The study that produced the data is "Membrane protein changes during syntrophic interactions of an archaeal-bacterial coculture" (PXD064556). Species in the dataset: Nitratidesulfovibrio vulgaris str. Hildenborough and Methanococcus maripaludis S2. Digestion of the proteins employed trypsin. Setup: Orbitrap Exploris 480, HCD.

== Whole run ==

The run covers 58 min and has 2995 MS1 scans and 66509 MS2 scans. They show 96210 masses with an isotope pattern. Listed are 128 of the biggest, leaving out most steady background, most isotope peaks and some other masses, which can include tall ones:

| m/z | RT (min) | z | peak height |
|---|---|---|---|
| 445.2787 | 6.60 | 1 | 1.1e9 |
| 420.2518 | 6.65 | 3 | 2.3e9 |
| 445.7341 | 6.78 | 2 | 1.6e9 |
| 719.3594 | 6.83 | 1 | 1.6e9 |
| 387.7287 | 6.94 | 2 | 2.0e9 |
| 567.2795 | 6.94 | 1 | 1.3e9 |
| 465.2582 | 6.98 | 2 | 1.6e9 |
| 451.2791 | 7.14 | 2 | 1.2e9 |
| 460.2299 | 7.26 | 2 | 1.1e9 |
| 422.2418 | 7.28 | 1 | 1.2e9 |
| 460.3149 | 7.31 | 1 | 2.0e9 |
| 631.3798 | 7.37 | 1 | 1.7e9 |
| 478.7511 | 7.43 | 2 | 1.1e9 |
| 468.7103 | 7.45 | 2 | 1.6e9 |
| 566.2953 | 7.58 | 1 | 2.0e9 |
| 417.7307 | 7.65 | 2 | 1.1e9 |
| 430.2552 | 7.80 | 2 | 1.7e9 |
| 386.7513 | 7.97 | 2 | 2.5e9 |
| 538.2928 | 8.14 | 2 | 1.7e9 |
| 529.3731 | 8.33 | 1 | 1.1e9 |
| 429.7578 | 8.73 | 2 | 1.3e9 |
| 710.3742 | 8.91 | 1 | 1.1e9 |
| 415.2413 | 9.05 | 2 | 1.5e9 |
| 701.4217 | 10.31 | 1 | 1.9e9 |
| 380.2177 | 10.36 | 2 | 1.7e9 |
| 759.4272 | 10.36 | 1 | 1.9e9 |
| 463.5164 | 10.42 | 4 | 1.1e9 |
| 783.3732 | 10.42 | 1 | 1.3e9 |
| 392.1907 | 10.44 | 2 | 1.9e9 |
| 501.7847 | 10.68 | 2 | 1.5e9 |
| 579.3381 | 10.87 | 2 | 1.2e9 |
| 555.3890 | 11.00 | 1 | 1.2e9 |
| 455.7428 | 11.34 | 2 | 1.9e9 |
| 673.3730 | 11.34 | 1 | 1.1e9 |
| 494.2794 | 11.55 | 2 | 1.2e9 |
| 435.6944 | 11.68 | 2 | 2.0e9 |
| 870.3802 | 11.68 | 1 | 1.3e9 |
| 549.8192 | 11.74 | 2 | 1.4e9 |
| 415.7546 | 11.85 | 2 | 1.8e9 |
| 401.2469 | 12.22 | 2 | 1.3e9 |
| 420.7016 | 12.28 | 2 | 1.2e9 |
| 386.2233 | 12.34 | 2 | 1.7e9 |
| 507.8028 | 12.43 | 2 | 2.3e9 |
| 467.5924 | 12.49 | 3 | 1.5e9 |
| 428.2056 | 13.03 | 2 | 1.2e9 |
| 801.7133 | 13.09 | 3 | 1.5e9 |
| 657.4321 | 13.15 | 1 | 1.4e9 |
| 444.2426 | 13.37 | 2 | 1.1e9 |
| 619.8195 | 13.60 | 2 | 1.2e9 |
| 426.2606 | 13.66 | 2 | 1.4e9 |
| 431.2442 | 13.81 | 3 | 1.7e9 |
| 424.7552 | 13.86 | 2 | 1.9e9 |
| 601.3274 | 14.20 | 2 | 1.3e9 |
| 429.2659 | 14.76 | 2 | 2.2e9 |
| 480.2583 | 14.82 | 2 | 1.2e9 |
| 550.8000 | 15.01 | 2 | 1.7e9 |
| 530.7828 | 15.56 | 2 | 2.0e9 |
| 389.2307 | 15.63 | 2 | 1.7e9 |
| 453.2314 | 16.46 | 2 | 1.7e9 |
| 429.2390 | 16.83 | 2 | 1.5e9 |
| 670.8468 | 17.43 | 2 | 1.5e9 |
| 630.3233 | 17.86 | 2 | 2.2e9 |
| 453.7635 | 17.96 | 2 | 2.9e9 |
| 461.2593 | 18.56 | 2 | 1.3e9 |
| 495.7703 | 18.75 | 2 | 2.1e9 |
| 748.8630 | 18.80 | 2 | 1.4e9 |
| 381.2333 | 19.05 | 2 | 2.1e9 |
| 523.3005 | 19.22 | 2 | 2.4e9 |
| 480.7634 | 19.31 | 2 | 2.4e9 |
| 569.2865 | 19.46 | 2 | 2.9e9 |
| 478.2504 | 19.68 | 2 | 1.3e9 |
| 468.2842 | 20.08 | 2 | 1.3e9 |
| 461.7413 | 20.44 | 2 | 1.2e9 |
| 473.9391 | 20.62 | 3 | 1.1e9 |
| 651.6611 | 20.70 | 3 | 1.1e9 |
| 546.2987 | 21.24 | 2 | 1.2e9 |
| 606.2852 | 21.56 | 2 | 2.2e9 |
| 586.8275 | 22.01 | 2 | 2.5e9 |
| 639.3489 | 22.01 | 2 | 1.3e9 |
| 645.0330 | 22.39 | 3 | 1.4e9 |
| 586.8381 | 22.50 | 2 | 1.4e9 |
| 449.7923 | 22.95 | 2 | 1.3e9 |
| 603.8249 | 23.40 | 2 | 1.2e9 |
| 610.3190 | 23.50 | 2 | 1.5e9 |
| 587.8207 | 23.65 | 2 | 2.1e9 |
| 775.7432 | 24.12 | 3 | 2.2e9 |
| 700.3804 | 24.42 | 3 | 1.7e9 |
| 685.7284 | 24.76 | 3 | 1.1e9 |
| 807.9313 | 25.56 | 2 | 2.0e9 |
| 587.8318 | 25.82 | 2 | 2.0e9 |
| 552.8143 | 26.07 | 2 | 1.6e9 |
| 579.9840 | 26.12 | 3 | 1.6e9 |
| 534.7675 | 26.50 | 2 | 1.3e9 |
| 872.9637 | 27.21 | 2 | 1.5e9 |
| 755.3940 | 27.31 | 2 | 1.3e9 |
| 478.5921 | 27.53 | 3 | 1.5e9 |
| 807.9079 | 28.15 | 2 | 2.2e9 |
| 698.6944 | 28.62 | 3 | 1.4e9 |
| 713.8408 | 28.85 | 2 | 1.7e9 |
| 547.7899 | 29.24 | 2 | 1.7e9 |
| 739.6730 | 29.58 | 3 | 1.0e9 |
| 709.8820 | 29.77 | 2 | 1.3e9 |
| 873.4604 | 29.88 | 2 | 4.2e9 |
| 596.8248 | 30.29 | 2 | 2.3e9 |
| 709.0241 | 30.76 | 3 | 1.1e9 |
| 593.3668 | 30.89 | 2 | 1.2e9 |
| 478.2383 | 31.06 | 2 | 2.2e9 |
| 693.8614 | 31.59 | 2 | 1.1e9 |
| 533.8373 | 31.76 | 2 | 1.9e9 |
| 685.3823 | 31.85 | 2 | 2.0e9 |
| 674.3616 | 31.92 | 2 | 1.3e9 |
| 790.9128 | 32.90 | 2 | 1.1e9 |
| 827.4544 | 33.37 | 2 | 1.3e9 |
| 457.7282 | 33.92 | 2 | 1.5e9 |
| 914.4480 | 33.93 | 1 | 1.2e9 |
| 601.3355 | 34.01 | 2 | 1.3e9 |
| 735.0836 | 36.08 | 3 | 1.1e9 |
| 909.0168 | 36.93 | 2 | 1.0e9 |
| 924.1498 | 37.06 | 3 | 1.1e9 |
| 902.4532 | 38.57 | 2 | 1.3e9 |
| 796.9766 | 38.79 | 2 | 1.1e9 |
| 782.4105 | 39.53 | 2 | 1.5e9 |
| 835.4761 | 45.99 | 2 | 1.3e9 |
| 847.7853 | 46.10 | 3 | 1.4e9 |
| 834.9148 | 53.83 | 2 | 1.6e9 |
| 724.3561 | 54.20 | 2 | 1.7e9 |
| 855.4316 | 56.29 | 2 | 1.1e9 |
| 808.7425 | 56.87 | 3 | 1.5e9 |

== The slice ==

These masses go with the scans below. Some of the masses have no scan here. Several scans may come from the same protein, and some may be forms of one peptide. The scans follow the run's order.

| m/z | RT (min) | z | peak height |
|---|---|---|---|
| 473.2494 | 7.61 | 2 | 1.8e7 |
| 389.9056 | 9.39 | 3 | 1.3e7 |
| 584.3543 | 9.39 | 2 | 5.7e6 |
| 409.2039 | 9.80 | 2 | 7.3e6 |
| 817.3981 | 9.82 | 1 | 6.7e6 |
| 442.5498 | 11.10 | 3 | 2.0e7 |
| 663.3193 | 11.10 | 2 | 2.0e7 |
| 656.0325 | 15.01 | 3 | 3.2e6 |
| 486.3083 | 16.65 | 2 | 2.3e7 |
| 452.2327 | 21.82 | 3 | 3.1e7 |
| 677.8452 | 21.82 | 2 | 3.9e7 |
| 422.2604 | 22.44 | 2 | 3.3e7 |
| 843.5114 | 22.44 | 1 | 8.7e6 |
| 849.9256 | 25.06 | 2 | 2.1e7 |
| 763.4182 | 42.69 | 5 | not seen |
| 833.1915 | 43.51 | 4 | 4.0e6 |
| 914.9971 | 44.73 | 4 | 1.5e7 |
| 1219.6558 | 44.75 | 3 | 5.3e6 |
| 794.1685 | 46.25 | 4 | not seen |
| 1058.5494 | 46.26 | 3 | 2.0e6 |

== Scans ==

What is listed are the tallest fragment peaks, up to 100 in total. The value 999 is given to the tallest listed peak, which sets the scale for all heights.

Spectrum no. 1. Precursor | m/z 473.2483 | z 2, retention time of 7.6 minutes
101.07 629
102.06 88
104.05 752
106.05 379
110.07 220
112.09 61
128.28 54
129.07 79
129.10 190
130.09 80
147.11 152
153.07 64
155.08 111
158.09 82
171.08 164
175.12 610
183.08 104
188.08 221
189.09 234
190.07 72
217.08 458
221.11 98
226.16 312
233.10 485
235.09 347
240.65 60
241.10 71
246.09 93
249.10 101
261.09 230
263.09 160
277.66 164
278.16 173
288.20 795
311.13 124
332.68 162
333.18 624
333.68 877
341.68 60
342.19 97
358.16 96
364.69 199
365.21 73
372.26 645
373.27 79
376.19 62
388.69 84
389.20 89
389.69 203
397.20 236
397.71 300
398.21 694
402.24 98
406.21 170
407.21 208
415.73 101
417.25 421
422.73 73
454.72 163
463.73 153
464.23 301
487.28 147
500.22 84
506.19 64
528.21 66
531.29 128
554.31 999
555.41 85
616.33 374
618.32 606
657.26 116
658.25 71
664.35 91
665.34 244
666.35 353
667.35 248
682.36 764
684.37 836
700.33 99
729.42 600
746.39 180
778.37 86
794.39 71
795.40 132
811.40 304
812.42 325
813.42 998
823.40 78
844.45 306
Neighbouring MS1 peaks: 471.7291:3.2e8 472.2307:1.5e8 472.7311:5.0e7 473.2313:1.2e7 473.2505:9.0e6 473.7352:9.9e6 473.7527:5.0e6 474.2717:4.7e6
Call: TDLEDPKK
How sure: fairly high
What each peak is: 102.06 (E immonium), 129.10 (y1-H2O), 130.09 (y1-NH3), 147.11 (y1), 189.09 (a2), 217.08 (b2), 365.21 (y6 2+), 372.26 (y3), 422.73 (y7 2+), 487.28 (y4), 616.33 (y5), 729.42 (y6), 844.45 (y7)
Looks chimeric with: MEQHELR/2 at m/z 471.73, with 175.12 (y1), 261.09 (b2), 288.20 (y2), 417.25 (y3), 554.31 (y4), 682.36 (y5), 811.40 (y6)

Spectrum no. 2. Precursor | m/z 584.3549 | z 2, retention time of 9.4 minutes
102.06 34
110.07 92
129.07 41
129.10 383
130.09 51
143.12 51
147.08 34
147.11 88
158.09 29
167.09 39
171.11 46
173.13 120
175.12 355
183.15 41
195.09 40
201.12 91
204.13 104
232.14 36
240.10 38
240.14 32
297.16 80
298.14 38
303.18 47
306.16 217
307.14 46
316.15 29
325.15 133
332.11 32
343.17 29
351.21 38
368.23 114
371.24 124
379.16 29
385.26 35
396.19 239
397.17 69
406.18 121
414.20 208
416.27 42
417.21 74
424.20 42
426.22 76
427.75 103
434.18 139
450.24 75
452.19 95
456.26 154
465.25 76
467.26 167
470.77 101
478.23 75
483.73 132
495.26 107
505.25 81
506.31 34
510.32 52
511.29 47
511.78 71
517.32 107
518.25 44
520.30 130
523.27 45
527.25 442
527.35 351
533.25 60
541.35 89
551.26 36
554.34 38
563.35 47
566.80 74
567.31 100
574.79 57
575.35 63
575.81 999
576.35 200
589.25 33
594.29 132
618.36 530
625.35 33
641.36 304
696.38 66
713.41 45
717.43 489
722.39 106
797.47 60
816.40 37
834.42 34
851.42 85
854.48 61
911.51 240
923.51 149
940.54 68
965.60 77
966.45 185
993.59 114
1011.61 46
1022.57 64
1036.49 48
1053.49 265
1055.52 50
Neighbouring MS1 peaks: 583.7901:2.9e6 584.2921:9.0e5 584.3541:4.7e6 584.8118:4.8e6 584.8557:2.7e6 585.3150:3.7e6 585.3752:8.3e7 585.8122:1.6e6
Call: KVNLADRPVR
How sure: high
What each peak is: 158.09 (y1-NH3), 175.12 (y1), 371.24 (y3), 470.77 (y8 2+), 510.32 (y4-NH3), 520.30 (y9 2+), 527.35 (y4), 575.35 (parent-H2O 2+), 625.35 (y5-NH3), 641.36 (b6), 696.38 (y6-NH3), 713.41 (y6), 797.47 (b7), 923.51 (y8-NH3), 940.54 (y8), 965.60 (a9), 993.59 (b9), 1022.57 (y9-NH3)
Looks chimeric with: EQGHVTTLAGR/2 at m/z 584.81, with 232.14 (y2), 303.18 (y3), 416.27 (y4), 452.19 (b4), 551.26 (b5), 618.36 (y6), 717.43 (y7), 854.48 (y8), 911.51 (y9)

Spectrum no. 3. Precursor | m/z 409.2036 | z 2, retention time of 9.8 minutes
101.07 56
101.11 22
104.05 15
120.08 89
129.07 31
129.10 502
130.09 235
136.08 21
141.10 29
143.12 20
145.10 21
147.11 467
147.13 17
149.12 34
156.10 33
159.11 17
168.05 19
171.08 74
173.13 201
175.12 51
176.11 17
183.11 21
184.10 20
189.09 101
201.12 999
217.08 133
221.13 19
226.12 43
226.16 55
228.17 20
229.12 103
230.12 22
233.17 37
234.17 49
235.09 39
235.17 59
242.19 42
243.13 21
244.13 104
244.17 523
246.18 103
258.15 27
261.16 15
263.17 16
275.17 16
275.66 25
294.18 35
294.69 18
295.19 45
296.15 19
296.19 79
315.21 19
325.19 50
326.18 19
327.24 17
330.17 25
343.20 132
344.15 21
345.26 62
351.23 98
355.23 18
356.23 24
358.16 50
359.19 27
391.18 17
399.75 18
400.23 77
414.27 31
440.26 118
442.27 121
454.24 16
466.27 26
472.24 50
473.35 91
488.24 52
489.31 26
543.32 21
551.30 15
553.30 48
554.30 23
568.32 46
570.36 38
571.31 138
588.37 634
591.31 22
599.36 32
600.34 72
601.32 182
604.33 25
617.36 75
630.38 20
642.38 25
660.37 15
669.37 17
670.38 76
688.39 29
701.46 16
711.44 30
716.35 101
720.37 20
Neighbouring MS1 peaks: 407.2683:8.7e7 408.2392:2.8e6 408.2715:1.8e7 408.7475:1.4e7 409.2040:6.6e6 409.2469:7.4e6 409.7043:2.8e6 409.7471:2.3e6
Relative to scan 1, the neutral mass is about 128.09 Da lighter. Recurring here: scan 1's b2 and y1. Moved by the same mass: scan 1's y3 to 244.17 (y2 here), y4 to 359.19 (y3 here), y5 to 488.24 (y4 here), y6 to 601.32 (y5 here), y7 to 716.35 (y6 here).
Call: TDLEDPK
How sure: high
What each peak is: 101.11 (K immonium), 129.10 (y1-H2O), 130.09 (y1-NH3), 147.11 (y1), 189.09 (a2), 217.08 (b2), 226.16 (y2-H2O), 244.17 (y2), 330.17 (b3), 358.16 (int. DLE), 359.19 (y3), 488.24 (y4), 601.32 (y5), 716.35 (y6)

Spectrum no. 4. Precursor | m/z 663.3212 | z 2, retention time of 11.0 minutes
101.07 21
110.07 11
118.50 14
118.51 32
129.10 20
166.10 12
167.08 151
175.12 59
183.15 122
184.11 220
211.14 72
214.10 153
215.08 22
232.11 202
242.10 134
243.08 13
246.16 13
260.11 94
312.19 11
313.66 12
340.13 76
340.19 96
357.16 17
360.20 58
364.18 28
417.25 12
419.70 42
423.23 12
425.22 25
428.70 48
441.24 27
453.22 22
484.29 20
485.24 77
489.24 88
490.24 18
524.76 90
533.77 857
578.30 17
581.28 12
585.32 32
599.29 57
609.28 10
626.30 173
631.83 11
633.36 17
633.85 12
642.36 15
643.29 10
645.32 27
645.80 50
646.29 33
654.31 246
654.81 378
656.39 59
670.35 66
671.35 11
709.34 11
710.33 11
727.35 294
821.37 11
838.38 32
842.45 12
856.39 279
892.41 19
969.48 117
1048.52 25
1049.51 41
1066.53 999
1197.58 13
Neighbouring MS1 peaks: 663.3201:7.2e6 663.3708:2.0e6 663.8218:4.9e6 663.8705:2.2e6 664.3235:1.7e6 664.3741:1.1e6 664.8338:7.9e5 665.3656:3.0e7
Call: QMPLETHENAR
How sure: high
What each peak is: 101.07 (a1), 110.07 (H immonium), 175.12 (y1), 183.15 (int. PL-CO), 211.14 (int. PL), 232.11 (a2), 242.10 (b2-H2O), 243.08 (b2-NH3), 246.16 (y2), 260.11 (b2), 313.66 (y5 2+), 340.13 (b3-NH3), 340.19 (int. PLE), 357.16 (b3), 360.20 (y3), 364.18 (y6 2+), 419.70 (y7-H2O 2+), 428.70 (y7 2+), 441.24 (int. PLET), 453.22 (b4-NH3), 485.24 (y8 2+), 489.24 (y4), 524.76 (y9-H2O 2+), 533.77 (y9 2+), 578.30 (int. PLETH), 581.28 (b5-H2O), 599.29 (b5), 609.28 (y5-NH3), 626.30 (y5), 654.31 (parent-H2O 2+), 654.81 (parent-NH3 2+), 709.34 (y6-H2O), 710.33 (y6-NH3), 727.35 (y6), 838.38 (y7-H2O), 856.39 (y7), 969.48 (y8), 1048.52 (y9-H2O), 1049.51 (y9-NH3), 1066.53 (y9), 1197.58 (y10)

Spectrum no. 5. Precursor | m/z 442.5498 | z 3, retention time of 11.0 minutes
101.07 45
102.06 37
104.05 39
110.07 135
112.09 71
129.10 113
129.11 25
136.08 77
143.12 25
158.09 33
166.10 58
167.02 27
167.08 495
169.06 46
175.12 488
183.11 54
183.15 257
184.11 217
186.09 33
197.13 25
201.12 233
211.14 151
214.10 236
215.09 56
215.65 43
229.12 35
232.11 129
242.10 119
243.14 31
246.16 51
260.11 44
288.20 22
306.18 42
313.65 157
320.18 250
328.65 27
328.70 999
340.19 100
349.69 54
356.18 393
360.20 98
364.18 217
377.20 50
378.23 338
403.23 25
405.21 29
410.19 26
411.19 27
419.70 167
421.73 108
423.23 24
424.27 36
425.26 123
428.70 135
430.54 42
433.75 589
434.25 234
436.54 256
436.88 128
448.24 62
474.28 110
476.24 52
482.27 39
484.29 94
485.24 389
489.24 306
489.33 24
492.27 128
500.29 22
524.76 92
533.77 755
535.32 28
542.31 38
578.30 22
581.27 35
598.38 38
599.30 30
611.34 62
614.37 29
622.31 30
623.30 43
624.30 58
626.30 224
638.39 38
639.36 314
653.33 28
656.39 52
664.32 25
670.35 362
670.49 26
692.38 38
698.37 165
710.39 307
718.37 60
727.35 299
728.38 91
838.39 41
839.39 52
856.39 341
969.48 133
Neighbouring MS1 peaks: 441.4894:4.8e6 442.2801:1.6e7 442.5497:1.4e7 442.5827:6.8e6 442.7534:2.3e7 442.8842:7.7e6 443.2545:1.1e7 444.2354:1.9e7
Same neutral mass as scan 4, in a different charge state and at about the same time. Recurring here: scan 4's y5 2+, y6, y6 2+, y7, y7 2+, y8, y8 2+ and y9 2+.
Call: QMPLETHENAR
How sure: high
What each peak is: 101.07 (a1), 102.06 (E immonium), 104.05 (M immonium), 110.07 (H immonium), 112.09 (R-NH3 immonium), 129.11 (R immonium), 158.09 (y1-NH3), 175.12 (y1), 232.11 (a2), 242.10 (b2-H2O), 246.16 (y2), 260.11 (b2), 313.65 (y5 2+), 340.19 (int. PLE), 356.18 (y9 3+), 360.20 (y3), 364.18 (y6 2+), 419.70 (y7-H2O 2+), 428.70 (y7 2+), 436.54 (parent-H2O 3+), 476.24 (y8-H2O 2+), 485.24 (y8 2+), 489.24 (y4), 524.76 (y9-H2O 2+), 533.77 (y9 2+), 599.30 (b5), 626.30 (y5), 727.35 (y6), 838.39 (y7-H2O), 856.39 (y7), 969.48 (y8)

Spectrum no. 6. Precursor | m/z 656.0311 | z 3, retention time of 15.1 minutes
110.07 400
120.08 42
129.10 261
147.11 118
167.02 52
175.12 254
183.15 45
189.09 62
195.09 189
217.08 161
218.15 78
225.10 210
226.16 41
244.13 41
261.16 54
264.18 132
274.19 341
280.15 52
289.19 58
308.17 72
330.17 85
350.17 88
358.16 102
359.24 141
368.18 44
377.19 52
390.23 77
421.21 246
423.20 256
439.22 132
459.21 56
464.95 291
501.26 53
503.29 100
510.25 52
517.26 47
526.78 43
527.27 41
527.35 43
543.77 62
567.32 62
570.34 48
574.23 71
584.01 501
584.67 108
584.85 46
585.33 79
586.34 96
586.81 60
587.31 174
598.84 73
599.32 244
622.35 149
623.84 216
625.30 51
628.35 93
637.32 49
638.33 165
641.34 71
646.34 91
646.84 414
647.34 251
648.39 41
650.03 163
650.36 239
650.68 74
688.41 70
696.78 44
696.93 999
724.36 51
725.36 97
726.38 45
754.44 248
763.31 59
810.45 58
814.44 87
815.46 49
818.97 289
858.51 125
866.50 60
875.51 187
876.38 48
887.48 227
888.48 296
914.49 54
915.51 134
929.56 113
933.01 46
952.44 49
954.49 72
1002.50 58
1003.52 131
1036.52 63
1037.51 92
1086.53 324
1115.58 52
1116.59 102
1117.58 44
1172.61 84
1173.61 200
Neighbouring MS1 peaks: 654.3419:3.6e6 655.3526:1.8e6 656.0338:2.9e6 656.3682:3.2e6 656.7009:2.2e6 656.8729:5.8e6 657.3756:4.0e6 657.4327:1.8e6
Against scan 1, this peptide measures about 1020.59 Da heavier. Recurring here: that scan's b2. Moved by the same mass, divided by the ion's charge: scan 1's y6 2+ to 875.51 (y15 2+ here), y7 2+ to 933.01 (y16 2+ here).
Call: TDLEDPKKVNLADRPVR
How sure: high
What each peak is: 175.12 (y1), 189.09 (a2), 217.08 (b2), 264.18 (y4 2+), 274.19 (y2), 330.17 (b3), 358.16 (int. DLE), 459.21 (b4), 527.35 (y4), 574.23 (b5), 584.01 (y15 3+), 622.35 (y16 3+), 648.39 (y11 2+), 650.03 (parent-H2O 3+), 650.36 (parent-NH3 3+), 688.41 (y12-NH3 2+), 696.93 (y12 2+), 754.44 (y13 2+), 810.45 (y14-NH3 2+), 818.97 (y14 2+), 866.50 (y15-H2O 2+), 875.51 (y15 2+), 887.48 (b16-H2O 2+), 933.01 (y16 2+)

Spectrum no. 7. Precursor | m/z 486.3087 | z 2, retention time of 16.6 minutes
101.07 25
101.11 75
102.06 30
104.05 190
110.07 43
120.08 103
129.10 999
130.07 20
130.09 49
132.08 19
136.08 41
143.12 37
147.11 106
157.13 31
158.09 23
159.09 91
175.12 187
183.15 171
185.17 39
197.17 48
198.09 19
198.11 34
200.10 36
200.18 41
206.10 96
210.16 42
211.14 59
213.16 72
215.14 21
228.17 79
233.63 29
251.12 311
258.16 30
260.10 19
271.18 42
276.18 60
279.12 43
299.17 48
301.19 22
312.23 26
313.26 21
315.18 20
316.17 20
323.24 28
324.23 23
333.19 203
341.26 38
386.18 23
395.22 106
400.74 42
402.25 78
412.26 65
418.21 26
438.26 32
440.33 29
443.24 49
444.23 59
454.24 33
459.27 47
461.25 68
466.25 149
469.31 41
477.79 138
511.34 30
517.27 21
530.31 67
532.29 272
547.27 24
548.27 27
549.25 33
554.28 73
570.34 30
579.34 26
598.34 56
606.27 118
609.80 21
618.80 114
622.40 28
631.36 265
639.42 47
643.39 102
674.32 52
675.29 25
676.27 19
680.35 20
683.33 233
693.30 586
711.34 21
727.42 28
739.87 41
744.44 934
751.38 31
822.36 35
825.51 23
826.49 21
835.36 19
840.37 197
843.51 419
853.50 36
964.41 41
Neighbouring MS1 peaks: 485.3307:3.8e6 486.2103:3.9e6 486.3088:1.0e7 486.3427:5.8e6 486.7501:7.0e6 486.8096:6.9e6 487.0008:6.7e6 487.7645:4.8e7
Call: KVLVAQWK
How sure: high
What each peak is: 101.07 (Q immonium), 101.11 (a1), 129.10 (y1-H2O), 130.09 (y1-NH3), 147.11 (y1), 159.09 (W immonium), 200.18 (a2), 210.16 (b2-H2O), 211.14 (b2-NH3), 228.17 (b2), 299.17 (int. VAQ), 312.23 (int. VLV), 313.26 (a3), 315.18 (y2-H2O), 316.17 (y2-NH3), 323.24 (b3-H2O), 324.23 (b3-NH3), 333.19 (y2), 341.26 (b3), 386.18 (int. AQW), 412.26 (int. LVAQ), 440.33 (b4), 443.24 (y3-H2O), 444.23 (y3-NH3), 461.25 (y3), 477.79 (parent-NH3 2+), 532.29 (y4), 622.40 (b6-NH3), 631.36 (y5), 639.42 (b6), 727.42 (y6-NH3), 744.44 (y6), 825.51 (b7), 826.49 (y7-NH3), 843.51 (y7)
Looks chimeric with: TRHAIEEAERAYDLNR/4 at m/z 486.75, with 175.12 (y1), 258.16 (b2), 395.22 (b3), 402.25 (y3), 466.25 (b4), 517.27 (y4), 579.34 (b5), 751.38 (y6)

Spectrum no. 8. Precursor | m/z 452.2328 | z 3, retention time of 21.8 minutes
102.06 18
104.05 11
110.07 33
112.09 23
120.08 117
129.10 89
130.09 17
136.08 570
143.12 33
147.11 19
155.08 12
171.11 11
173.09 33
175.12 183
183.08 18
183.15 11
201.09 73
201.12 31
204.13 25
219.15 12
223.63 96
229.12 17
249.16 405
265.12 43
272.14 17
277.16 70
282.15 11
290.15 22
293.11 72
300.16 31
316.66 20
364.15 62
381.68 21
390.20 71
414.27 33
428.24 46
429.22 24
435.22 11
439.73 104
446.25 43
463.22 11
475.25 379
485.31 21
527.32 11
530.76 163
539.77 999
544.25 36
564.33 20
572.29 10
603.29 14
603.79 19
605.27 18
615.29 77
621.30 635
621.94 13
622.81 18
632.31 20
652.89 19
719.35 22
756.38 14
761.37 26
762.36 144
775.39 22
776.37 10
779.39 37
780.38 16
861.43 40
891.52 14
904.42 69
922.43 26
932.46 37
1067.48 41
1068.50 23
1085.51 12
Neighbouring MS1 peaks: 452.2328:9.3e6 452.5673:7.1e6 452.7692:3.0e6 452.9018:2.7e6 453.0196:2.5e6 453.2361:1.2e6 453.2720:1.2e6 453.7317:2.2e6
Call: LYEAVFADRDR
How sure: high
What each peak is: 102.06 (E immonium), 112.09 (R-NH3 immonium), 120.08 (F immonium), 136.08 (Y immonium), 143.12 (int. AV-CO), 171.11 (int. AV), 173.09 (int. EA-CO), 175.12 (y1), 183.08 (int. EA-H2O), 201.09 (int. EA), 223.63 (y3 2+), 249.16 (a2), 265.12 (int. YE-CO), 272.14 (y2-H2O), 277.16 (b2), 282.15 (int. EAV-H2O), 290.15 (y2), 293.11 (int. YE), 300.16 (int. EAV), 316.66 (y5 2+), 364.15 (int. YEA), 381.68 (y6-NH3 2+), 390.20 (y6 2+), 428.24 (y3-H2O), 429.22 (y3-NH3), 439.73 (y7 2+), 446.25 (y3), 463.22 (int. YEAV), 475.25 (y8 2+), 530.76 (y9-H2O 2+), 539.77 (y9 2+), 544.25 (y4-NH3), 615.29 (y5-NH3), 621.30 (y10 2+), 632.31 (y5), 761.37 (y6-H2O), 762.36 (y6-NH3), 861.43 (y7-NH3), 932.46 (y8-NH3)

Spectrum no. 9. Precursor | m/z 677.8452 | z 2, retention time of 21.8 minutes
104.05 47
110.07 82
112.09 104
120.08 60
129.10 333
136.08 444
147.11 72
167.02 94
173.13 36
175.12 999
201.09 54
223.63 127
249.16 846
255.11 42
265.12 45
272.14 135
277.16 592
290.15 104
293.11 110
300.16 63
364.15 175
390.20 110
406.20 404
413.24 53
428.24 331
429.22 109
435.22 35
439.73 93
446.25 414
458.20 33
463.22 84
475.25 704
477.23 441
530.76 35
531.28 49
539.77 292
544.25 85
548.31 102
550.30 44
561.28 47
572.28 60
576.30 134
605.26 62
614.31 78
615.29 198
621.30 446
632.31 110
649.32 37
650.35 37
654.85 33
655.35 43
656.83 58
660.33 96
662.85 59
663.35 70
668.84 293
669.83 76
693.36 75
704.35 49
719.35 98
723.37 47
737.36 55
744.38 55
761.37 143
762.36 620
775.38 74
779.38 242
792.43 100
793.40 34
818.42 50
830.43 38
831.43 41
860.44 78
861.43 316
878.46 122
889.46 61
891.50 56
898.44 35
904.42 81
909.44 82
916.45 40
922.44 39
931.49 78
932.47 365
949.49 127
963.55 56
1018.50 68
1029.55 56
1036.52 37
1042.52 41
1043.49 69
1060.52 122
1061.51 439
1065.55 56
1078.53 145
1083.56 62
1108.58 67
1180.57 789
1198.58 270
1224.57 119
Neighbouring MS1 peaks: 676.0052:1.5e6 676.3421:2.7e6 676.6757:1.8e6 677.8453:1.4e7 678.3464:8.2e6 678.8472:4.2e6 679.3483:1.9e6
The same neutral mass as scan 8, in a different charge state and at about the same time. The peaks in common include that scan's y2, y3, y5, y6 2+, y7 2+, y8 2+, y9 2+ and y10 2+.
Call: LYEAVFADRDR
How sure: high
What each peak is: 112.09 (R-NH3 immonium), 120.08 (F immonium), 136.08 (Y immonium), 175.12 (y1), 201.09 (int. EA), 249.16 (a2), 265.12 (int. YE-CO), 272.14 (y2-H2O), 277.16 (b2), 290.15 (y2), 293.11 (int. YE), 300.16 (int. EAV), 364.15 (int. YEA), 390.20 (y6 2+), 406.20 (b3), 428.24 (y3-H2O), 429.22 (y3-NH3), 439.73 (y7 2+), 446.25 (y3), 458.20 (int. ADRD), 463.22 (int. YEAV), 475.25 (y8 2+), 477.23 (b4), 530.76 (y9-H2O 2+), 539.77 (y9 2+), 544.25 (y4-NH3), 548.31 (a5), 561.28 (y4), 576.30 (b5), 614.31 (y5-H2O), 615.29 (y5-NH3), 621.30 (y10 2+), 632.31 (y5), 668.84 (parent-H2O 2+), 723.37 (b6), 761.37 (y6-H2O), 762.36 (y6-NH3), 779.38 (y6), 860.44 (y7-H2O), 861.43 (y7-NH3), 878.46 (y7), 909.44 (b8), 931.49 (y8-H2O), 932.47 (y8-NH3), 949.49 (y8), 1060.52 (y9-H2O), 1061.51 (y9-NH3), 1065.55 (b9), 1078.53 (y9), 1180.57 (b10), 1224.57 (y10-NH3)

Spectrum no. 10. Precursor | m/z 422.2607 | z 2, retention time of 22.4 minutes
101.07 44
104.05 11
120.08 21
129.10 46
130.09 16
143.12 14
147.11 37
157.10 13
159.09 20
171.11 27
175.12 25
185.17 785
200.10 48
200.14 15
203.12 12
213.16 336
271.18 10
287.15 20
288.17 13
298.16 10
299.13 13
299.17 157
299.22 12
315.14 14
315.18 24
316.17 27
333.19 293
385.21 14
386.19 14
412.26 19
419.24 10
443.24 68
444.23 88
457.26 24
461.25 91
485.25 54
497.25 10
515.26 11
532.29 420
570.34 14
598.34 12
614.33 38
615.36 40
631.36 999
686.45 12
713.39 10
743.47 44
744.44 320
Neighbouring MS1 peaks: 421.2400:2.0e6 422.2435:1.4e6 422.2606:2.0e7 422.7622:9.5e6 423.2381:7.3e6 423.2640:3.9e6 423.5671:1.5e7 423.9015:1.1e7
Relative to scan 7, this peptide measures about 128.10 Da lighter. Shared peaks include scan 7's y1, y2, y3, y4, y5 and y6. Shifted by that mass: that scan's b3 to 213.16 (b2 here).
Call: VLVAQWK
How sure: high
What each peak is: 101.07 (Q immonium), 129.10 (y1-H2O), 130.09 (y1-NH3), 143.12 (int. VA-CO), 147.11 (y1), 159.09 (W immonium), 171.11 (int. VA), 185.17 (a2), 200.10 (int. AQ), 213.16 (b2), 287.15 (int. QW-CO), 299.17 (int. VAQ), 315.14 (int. QW), 315.18 (y2-H2O), 333.19 (y2), 412.26 (int. LVAQ), 443.24 (y3-H2O), 444.23 (y3-NH3), 461.25 (y3), 485.25 (int. VAQW), 515.26 (y4-NH3), 532.29 (y4), 614.33 (y5-NH3), 631.36 (y5), 744.44 (y6)

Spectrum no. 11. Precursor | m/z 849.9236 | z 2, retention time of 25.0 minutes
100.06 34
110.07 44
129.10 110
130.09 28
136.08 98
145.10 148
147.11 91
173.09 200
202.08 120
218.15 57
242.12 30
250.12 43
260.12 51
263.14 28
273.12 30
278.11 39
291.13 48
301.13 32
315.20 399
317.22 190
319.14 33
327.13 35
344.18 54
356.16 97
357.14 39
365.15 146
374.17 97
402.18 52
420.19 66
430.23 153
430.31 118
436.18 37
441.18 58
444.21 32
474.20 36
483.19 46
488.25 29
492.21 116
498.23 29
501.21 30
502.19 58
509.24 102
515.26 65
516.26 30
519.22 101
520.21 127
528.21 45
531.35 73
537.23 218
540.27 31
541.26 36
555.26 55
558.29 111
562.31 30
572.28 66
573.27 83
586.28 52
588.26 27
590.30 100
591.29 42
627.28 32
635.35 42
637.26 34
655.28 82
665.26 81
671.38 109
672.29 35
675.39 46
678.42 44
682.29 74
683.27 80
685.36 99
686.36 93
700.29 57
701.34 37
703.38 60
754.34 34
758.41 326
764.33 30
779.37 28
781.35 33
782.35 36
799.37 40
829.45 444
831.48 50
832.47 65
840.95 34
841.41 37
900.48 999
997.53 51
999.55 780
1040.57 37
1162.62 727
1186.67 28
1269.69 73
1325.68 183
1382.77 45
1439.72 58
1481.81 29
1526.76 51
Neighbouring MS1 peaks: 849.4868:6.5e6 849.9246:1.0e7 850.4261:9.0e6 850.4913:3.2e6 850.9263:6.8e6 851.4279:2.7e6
Call: TASNYYVAASLQDPAK
How sure: high
What each peak is: 129.10 (y1-H2O), 130.09 (y1-NH3), 136.08 (Y immonium), 145.10 (a2), 147.11 (y1), 173.09 (b2), 202.08 (int. SN), 218.15 (y2), 242.12 (b3-H2O), 250.12 (int. NY-CO), 260.12 (b3), 263.14 (int. YV), 273.12 (int. ASN), 278.11 (int. NY), 315.20 (y3), 327.13 (int. YY), 356.16 (b4-H2O), 365.15 (int. SNY), 374.17 (b4), 430.23 (y4), 436.18 (int. ASNY), 441.18 (int. NYY), 444.21 (int. SLQD), 509.24 (a5), 519.22 (b5-H2O), 520.21 (b5-NH3), 537.23 (b5), 541.26 (y5-NH3), 558.29 (y5), 671.38 (y6), 682.29 (b6-H2O), 683.27 (b6-NH3), 700.29 (b6), 758.41 (y7), 781.35 (b7-H2O), 799.37 (b7), 829.45 (y8), 841.41 (parent-NH3 2+), 900.48 (y9), 999.55 (y10), 1162.62 (y11), 1325.68 (y12), 1439.72 (y13), 1526.76 (y14)

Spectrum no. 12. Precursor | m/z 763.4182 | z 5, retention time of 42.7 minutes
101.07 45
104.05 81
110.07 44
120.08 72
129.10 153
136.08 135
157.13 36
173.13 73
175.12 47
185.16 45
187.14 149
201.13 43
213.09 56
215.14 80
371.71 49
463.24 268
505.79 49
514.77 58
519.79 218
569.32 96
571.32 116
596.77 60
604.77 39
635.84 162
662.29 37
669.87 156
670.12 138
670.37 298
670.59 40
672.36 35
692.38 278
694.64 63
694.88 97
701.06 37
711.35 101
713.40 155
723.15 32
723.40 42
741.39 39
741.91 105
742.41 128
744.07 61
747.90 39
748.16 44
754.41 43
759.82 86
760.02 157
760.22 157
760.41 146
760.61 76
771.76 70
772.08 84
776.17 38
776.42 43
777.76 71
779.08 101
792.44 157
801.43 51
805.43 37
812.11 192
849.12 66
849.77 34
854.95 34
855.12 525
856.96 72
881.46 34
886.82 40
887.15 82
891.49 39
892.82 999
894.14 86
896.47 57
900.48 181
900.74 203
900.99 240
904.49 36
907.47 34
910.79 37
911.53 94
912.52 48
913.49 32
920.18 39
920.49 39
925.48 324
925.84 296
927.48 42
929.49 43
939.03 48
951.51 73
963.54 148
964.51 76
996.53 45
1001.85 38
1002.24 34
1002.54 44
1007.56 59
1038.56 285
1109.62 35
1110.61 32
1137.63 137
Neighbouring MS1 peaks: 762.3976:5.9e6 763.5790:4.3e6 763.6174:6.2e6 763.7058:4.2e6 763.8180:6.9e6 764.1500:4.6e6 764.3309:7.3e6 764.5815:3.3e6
Call: TLLRDNPDLVLEVLREHSETVLEIAQQGANQRR
How sure: high
What each peak is: 101.07 (Q immonium), 110.07 (H immonium), 173.13 (int. TV-CO), 175.12 (y1), 187.14 (a2), 201.13 (int. TV), 213.09 (int. PD), 215.14 (b2), 463.24 (b8 2+), 514.77 (y9 2+), 519.79 (b9 2+), 569.32 (b10 2+), 571.32 (y10 2+), 635.84 (y11 2+), 692.38 (y12 2+), 701.06 (b18 3+), 713.40 (b6), 741.39 (y19 3+), 741.91 (y13 2+), 742.41 (y13 2+ isotope), 744.07 (b19 3+), 759.82 (parent-H2O 5+), 760.02 (parent-NH3 5+), 760.22 (parent-NH3 5+ isotope), 760.41 (parent-NH3 5+ 2nd isotope), 760.61 (parent-NH3 5+ 3rd isotope), 777.76 (b20 3+), 779.08 (y20 3+), 792.44 (y14 2+), 812.11 (y21 3+), 855.12 (y22 3+), 856.96 (y15 2+), 891.49 (b23 3+), 892.82 (y23 3+), 900.48 (y16 2+), 900.99 (y16 2+ isotope), 907.47 (b8-H2O), 925.48 (b8), 925.84 (y24 3+), 939.03 (b16 2+), 963.54 (y25 3+), 1007.56 (b17 2+), 1038.56 (b9), 1137.63 (b10)

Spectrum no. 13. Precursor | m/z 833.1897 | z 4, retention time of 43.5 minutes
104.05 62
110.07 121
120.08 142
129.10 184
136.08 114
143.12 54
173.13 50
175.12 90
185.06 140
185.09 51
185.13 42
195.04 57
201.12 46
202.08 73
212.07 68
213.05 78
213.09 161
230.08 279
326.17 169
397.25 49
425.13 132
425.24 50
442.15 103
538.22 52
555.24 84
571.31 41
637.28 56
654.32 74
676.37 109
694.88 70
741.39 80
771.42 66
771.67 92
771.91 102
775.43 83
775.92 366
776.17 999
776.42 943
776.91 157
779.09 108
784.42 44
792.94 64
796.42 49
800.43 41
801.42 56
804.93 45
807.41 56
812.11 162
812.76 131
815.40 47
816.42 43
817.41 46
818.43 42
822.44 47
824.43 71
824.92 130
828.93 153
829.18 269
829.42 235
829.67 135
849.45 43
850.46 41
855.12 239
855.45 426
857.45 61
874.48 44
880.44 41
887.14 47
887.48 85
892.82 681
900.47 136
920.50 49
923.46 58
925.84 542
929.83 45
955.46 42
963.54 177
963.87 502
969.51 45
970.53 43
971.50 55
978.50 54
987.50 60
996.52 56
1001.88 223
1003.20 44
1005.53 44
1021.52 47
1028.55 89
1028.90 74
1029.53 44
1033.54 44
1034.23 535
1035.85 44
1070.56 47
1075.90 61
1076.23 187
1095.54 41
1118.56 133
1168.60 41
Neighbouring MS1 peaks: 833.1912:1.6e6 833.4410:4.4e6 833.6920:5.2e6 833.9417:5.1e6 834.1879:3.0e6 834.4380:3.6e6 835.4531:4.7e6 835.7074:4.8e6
Against scan 12, this peptide measures about 483.32 Da lighter. Recurring here: that scan's y16 2+, y19 3+, y20 3+, y21 3+, y22 3+, y23 3+, y24 3+ and y25 3+. Shifted by that mass: scan 12's b6 to 230.08 (b2 here), b8 to 442.15 (b4 here), b9 to 555.24 (b5 here), b10 to 654.32 (b6 here).
Call: DNPDLVLEVLREHSETVLEIAQQGANQRR
How sure: high
What each peak is: 110.07 (H immonium), 175.12 (y1), 202.08 (a2), 212.07 (b2-H2O), 213.05 (b2-NH3), 230.08 (b2), 326.17 (int. PDL), 425.13 (b4-NH3), 425.24 (int. PDLV), 442.15 (b4), 538.22 (b5-NH3), 555.24 (b5), 571.31 (y10 2+), 637.28 (b6-NH3), 654.32 (b6), 741.39 (y19 3+), 775.92 (y27 4+), 776.17 (y27 4+ isotope), 776.42 (y27 4+ 2nd isotope), 779.09 (y20 3+), 800.43 (b14-H2O 2+), 812.11 (y21 3+), 828.93 (parent-NH3 4+), 829.18 (parent-NH3 4+ isotope), 829.42 (y7), 855.12 (y22 3+), 855.45 (y22 3+ isotope), 892.82 (y23 3+), 900.47 (y16 2+), 925.84 (y24 3+), 963.54 (y25 3+), 963.87 (y25 3+ isotope), 978.50 (b9-NH3), 1001.88 (y26 3+), 1021.52 (b18-H2O 2+), 1028.55 (y9), 1033.54 (y18 2+), 1034.23 (y27 3+)

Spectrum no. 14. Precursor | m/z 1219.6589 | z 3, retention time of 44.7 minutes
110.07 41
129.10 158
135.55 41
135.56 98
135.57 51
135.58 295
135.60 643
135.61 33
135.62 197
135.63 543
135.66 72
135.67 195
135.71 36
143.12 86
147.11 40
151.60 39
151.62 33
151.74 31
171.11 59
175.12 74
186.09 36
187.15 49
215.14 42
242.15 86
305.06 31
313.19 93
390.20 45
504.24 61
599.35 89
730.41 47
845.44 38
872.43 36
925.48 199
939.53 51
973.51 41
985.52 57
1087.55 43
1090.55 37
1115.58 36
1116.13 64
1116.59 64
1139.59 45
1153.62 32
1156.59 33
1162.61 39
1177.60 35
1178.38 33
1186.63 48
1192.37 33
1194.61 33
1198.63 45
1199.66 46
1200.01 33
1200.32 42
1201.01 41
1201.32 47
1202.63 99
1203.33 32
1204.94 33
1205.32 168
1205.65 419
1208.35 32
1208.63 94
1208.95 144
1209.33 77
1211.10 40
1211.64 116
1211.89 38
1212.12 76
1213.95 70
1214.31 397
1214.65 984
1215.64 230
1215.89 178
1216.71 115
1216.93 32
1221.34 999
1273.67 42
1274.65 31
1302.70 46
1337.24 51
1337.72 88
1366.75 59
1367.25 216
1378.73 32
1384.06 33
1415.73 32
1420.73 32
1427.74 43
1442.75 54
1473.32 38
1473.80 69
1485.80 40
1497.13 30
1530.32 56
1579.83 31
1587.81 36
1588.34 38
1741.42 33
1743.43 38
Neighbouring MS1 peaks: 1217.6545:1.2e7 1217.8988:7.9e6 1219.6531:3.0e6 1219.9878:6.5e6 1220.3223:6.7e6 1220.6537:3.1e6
Compared with scan 12, the neutral mass is about 156.10 Da lighter. Shared peaks include that scan's b2, b8 and y1.
Call: TLLRDNPDLVLEVLREHSETVLEIAQQGANQR
How sure: fairly high
What each peak is: 110.07 (H immonium), 175.12 (y1), 187.15 (a2), 215.14 (b2), 599.35 (b5), 872.43 (y8), 925.48 (b8), 985.52 (y9), 1115.58 (b19 2+), 1139.59 (y20 2+), 1213.95 (parent-NH3 3+), 1215.64 (b21 2+), 1366.75 (y24 2+), 1415.73 (y25-NH3 2+), 1427.74 (y13)

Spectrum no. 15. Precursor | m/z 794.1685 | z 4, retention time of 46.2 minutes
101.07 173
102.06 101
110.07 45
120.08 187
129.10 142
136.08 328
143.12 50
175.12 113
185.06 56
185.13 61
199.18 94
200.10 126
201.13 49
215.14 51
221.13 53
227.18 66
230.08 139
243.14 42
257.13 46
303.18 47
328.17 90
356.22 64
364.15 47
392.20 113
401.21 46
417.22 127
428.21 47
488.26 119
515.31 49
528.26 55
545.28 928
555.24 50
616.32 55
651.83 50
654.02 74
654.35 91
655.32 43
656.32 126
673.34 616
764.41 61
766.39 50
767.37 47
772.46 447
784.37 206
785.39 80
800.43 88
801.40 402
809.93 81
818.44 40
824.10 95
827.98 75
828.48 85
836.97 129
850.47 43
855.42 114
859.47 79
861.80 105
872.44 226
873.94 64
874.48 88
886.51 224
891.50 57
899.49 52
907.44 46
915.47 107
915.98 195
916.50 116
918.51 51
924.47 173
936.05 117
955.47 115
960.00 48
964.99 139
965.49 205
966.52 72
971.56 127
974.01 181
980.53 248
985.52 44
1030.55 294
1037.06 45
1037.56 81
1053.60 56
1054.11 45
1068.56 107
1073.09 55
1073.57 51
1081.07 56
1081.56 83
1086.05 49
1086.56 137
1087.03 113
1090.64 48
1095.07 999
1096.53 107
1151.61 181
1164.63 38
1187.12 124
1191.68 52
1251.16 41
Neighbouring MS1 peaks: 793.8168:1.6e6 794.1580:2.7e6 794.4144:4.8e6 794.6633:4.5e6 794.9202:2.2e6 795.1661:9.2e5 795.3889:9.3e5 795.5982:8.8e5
Relative to scan 13, the neutral mass is about 156.08 Da lighter. Shared peaks include that scan's b2, b5 and y1. Shifted by that mass, divided by the ion's charge: scan 13's y7 to 673.34 (y6 here), y18 2+ to 955.47 (y17 2+ here).
Call: DNPDLVLEVLREHSETVLEIAQQGANQR
How sure: high
What each peak is: 101.07 (Q immonium), 102.06 (E immonium), 110.07 (H immonium), 175.12 (y1), 185.13 (int. IA), 200.10 (int. AQ), 201.13 (int. TV), 215.14 (int. LE-CO), 230.08 (b2), 243.14 (int. LE), 257.13 (int. QQ), 303.18 (y2), 328.17 (int. AQQ), 356.22 (int. LEI), 401.21 (y7 2+), 417.22 (y3), 428.21 (y8-NH3 2+), 488.26 (y4), 528.26 (y5-NH3), 545.28 (y5), 555.24 (b5), 656.32 (y6-NH3), 673.34 (y6), 784.37 (y7-NH3), 801.40 (y7), 855.42 (y8-NH3), 872.44 (y8), 873.94 (b15 2+), 915.47 (b16-H2O 2+), 915.98 (b16-H2O 2+ isotope), 924.47 (b16 2+), 955.47 (y17 2+), 964.99 (b17-H2O 2+), 965.49 (b17-NH3 2+), 974.01 (b17 2+), 985.52 (y9), 1030.55 (b18 2+), 1081.07 (y19-H2O 2+), 1081.56 (y19-NH3 2+), 1086.05 (b19-H2O 2+), 1086.56 (b19-NH3 2+), 1095.07 (b19 2+), 1151.61 (b20 2+), 1187.12 (b21 2+), 1251.16 (b22 2+)

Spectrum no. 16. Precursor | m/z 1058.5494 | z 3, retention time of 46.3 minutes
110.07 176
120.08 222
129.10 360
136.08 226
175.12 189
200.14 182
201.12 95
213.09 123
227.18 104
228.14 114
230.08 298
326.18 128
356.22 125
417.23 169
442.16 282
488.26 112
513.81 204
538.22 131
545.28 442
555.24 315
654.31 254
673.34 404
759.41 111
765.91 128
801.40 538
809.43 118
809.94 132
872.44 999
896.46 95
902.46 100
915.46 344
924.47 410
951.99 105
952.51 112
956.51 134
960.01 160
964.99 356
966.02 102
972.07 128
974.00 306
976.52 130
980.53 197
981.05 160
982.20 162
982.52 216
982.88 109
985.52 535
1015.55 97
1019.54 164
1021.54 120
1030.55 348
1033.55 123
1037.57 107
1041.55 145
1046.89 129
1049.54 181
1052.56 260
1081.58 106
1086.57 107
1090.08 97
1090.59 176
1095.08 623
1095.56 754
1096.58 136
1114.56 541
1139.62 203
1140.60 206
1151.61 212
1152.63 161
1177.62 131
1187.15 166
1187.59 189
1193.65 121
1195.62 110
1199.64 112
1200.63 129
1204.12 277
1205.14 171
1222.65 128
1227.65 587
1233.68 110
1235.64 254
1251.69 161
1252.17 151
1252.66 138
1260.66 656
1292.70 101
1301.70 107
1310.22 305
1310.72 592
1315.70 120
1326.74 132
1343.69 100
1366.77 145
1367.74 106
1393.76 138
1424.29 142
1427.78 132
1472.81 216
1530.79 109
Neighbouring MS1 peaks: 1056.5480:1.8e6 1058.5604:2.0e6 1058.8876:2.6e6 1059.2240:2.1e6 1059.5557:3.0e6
The same neutral mass as scan 15, at another charge and at about the same time. Recurring here: that scan's y1, y3, y4, y5, y6, y7, y8 and y9.
Call: DNPDLVLEVLREHSETVLEIAQQGANQR
How sure: high
What each peak is: 110.07 (H immonium), 175.12 (y1), 201.12 (int. TV), 213.09 (int. PD), 230.08 (b2), 356.22 (int. LEI), 417.23 (y3), 442.16 (b4), 488.26 (y4), 538.22 (b5-NH3), 545.28 (y5), 555.24 (b5), 654.31 (b6), 673.34 (y6), 765.91 (b13 2+), 801.40 (y7), 809.43 (b14 2+), 809.94 (b14 2+ isotope), 872.44 (y8), 915.46 (b16-H2O 2+), 924.47 (b16 2+), 964.99 (b17-H2O 2+), 974.00 (b17 2+), 985.52 (y9), 1021.54 (b18-H2O 2+), 1030.55 (b18 2+), 1033.55 (y18 2+), 1052.56 (parent-H2O 3+), 1081.58 (y19-NH3 2+), 1086.57 (b19-NH3 2+), 1090.08 (y19 2+), 1090.59 (b10-H2O), 1095.08 (b19 2+), 1114.56 (y10), 1139.62 (y20 2+), 1151.61 (b20 2+), 1187.15 (b21 2+), 1195.62 (y21-NH3 2+), 1204.12 (y21 2+), 1227.65 (y11), 1252.17 (y22-NH3 2+), 1260.66 (y22 2+), 1301.70 (y23-NH3 2+), 1310.22 (y23 2+), 1310.72 (y23 2+ isotope), 1326.74 (y12), 1343.69 (b24 2+), 1366.77 (y24 2+), 1393.76 (b12), 1424.29 (y25 2+), 1427.78 (y13), 1472.81 (y26 2+), 1530.79 (b13)

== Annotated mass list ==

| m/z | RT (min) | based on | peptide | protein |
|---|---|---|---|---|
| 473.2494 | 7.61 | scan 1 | TDLEDPKK | DSBA-like thioredoxin domain protein (Q72G27) |
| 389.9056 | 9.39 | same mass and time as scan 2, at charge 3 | KVNLADRPVR | DSBA-like thioredoxin domain protein (Q72G27) |
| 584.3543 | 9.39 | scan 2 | KVNLADRPVR | DSBA-like thioredoxin domain protein (Q72G27) |
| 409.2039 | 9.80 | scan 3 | TDLEDPK | DSBA-like thioredoxin domain protein (Q72G27) |
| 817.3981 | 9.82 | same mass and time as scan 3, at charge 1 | TDLEDPK | DSBA-like thioredoxin domain protein (Q72G27) |
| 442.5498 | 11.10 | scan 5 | QMPLETHENAR | DSBA-like thioredoxin domain protein (Q72G27) |
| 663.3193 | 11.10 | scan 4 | QMPLETHENAR | DSBA-like thioredoxin domain protein (Q72G27) |
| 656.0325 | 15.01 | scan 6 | TDLEDPKKVNLADRPVR | DSBA-like thioredoxin domain protein (Q72G27) |
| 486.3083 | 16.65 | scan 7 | KVLVAQWK | DSBA-like thioredoxin domain protein (Q72G27) |
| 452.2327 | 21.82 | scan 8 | LYEAVFADRDR | DSBA-like thioredoxin domain protein (Q72G27) |
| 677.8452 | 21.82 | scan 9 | LYEAVFADRDR | DSBA-like thioredoxin domain protein (Q72G27) |
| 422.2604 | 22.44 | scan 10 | VLVAQWK | DSBA-like thioredoxin domain protein (Q72G27) |
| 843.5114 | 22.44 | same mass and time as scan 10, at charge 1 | VLVAQWK | DSBA-like thioredoxin domain protein (Q72G27) |
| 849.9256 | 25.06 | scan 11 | TASNYYVAASLQDPAK | DSBA-like thioredoxin domain protein (Q72G27) |
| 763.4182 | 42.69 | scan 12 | TLLRDNPDLVLEVLREHSETVLEIAQQGANQRR | DSBA-like thioredoxin domain protein (Q72G27) |
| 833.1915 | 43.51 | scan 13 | DNPDLVLEVLREHSETVLEIAQQGANQRR | DSBA-like thioredoxin domain protein (Q72G27) |
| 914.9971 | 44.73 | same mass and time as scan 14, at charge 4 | TLLRDNPDLVLEVLREHSETVLEIAQQGANQR | DSBA-like thioredoxin domain protein (Q72G27) |
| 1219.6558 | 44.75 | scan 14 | TLLRDNPDLVLEVLREHSETVLEIAQQGANQR | DSBA-like thioredoxin domain protein (Q72G27) |
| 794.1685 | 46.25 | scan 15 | DNPDLVLEVLREHSETVLEIAQQGANQR | DSBA-like thioredoxin domain protein (Q72G27) |
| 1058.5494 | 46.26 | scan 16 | DNPDLVLEVLREHSETVLEIAQQGANQR | DSBA-like thioredoxin domain protein (Q72G27) |

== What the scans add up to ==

- Scans 1, 2, 3, 4, 5, 6, 7, 8, 9, 10, 11, 12, 13, 14, 15 and 16: 13 peptides of DSBA-like thioredoxin domain protein (DVU_0034, Q72G27, Nitratidesulfovibrio vulgaris). These scans cover residues 34-66, 68-92, 136-162 and 166-176 of its 261 residues.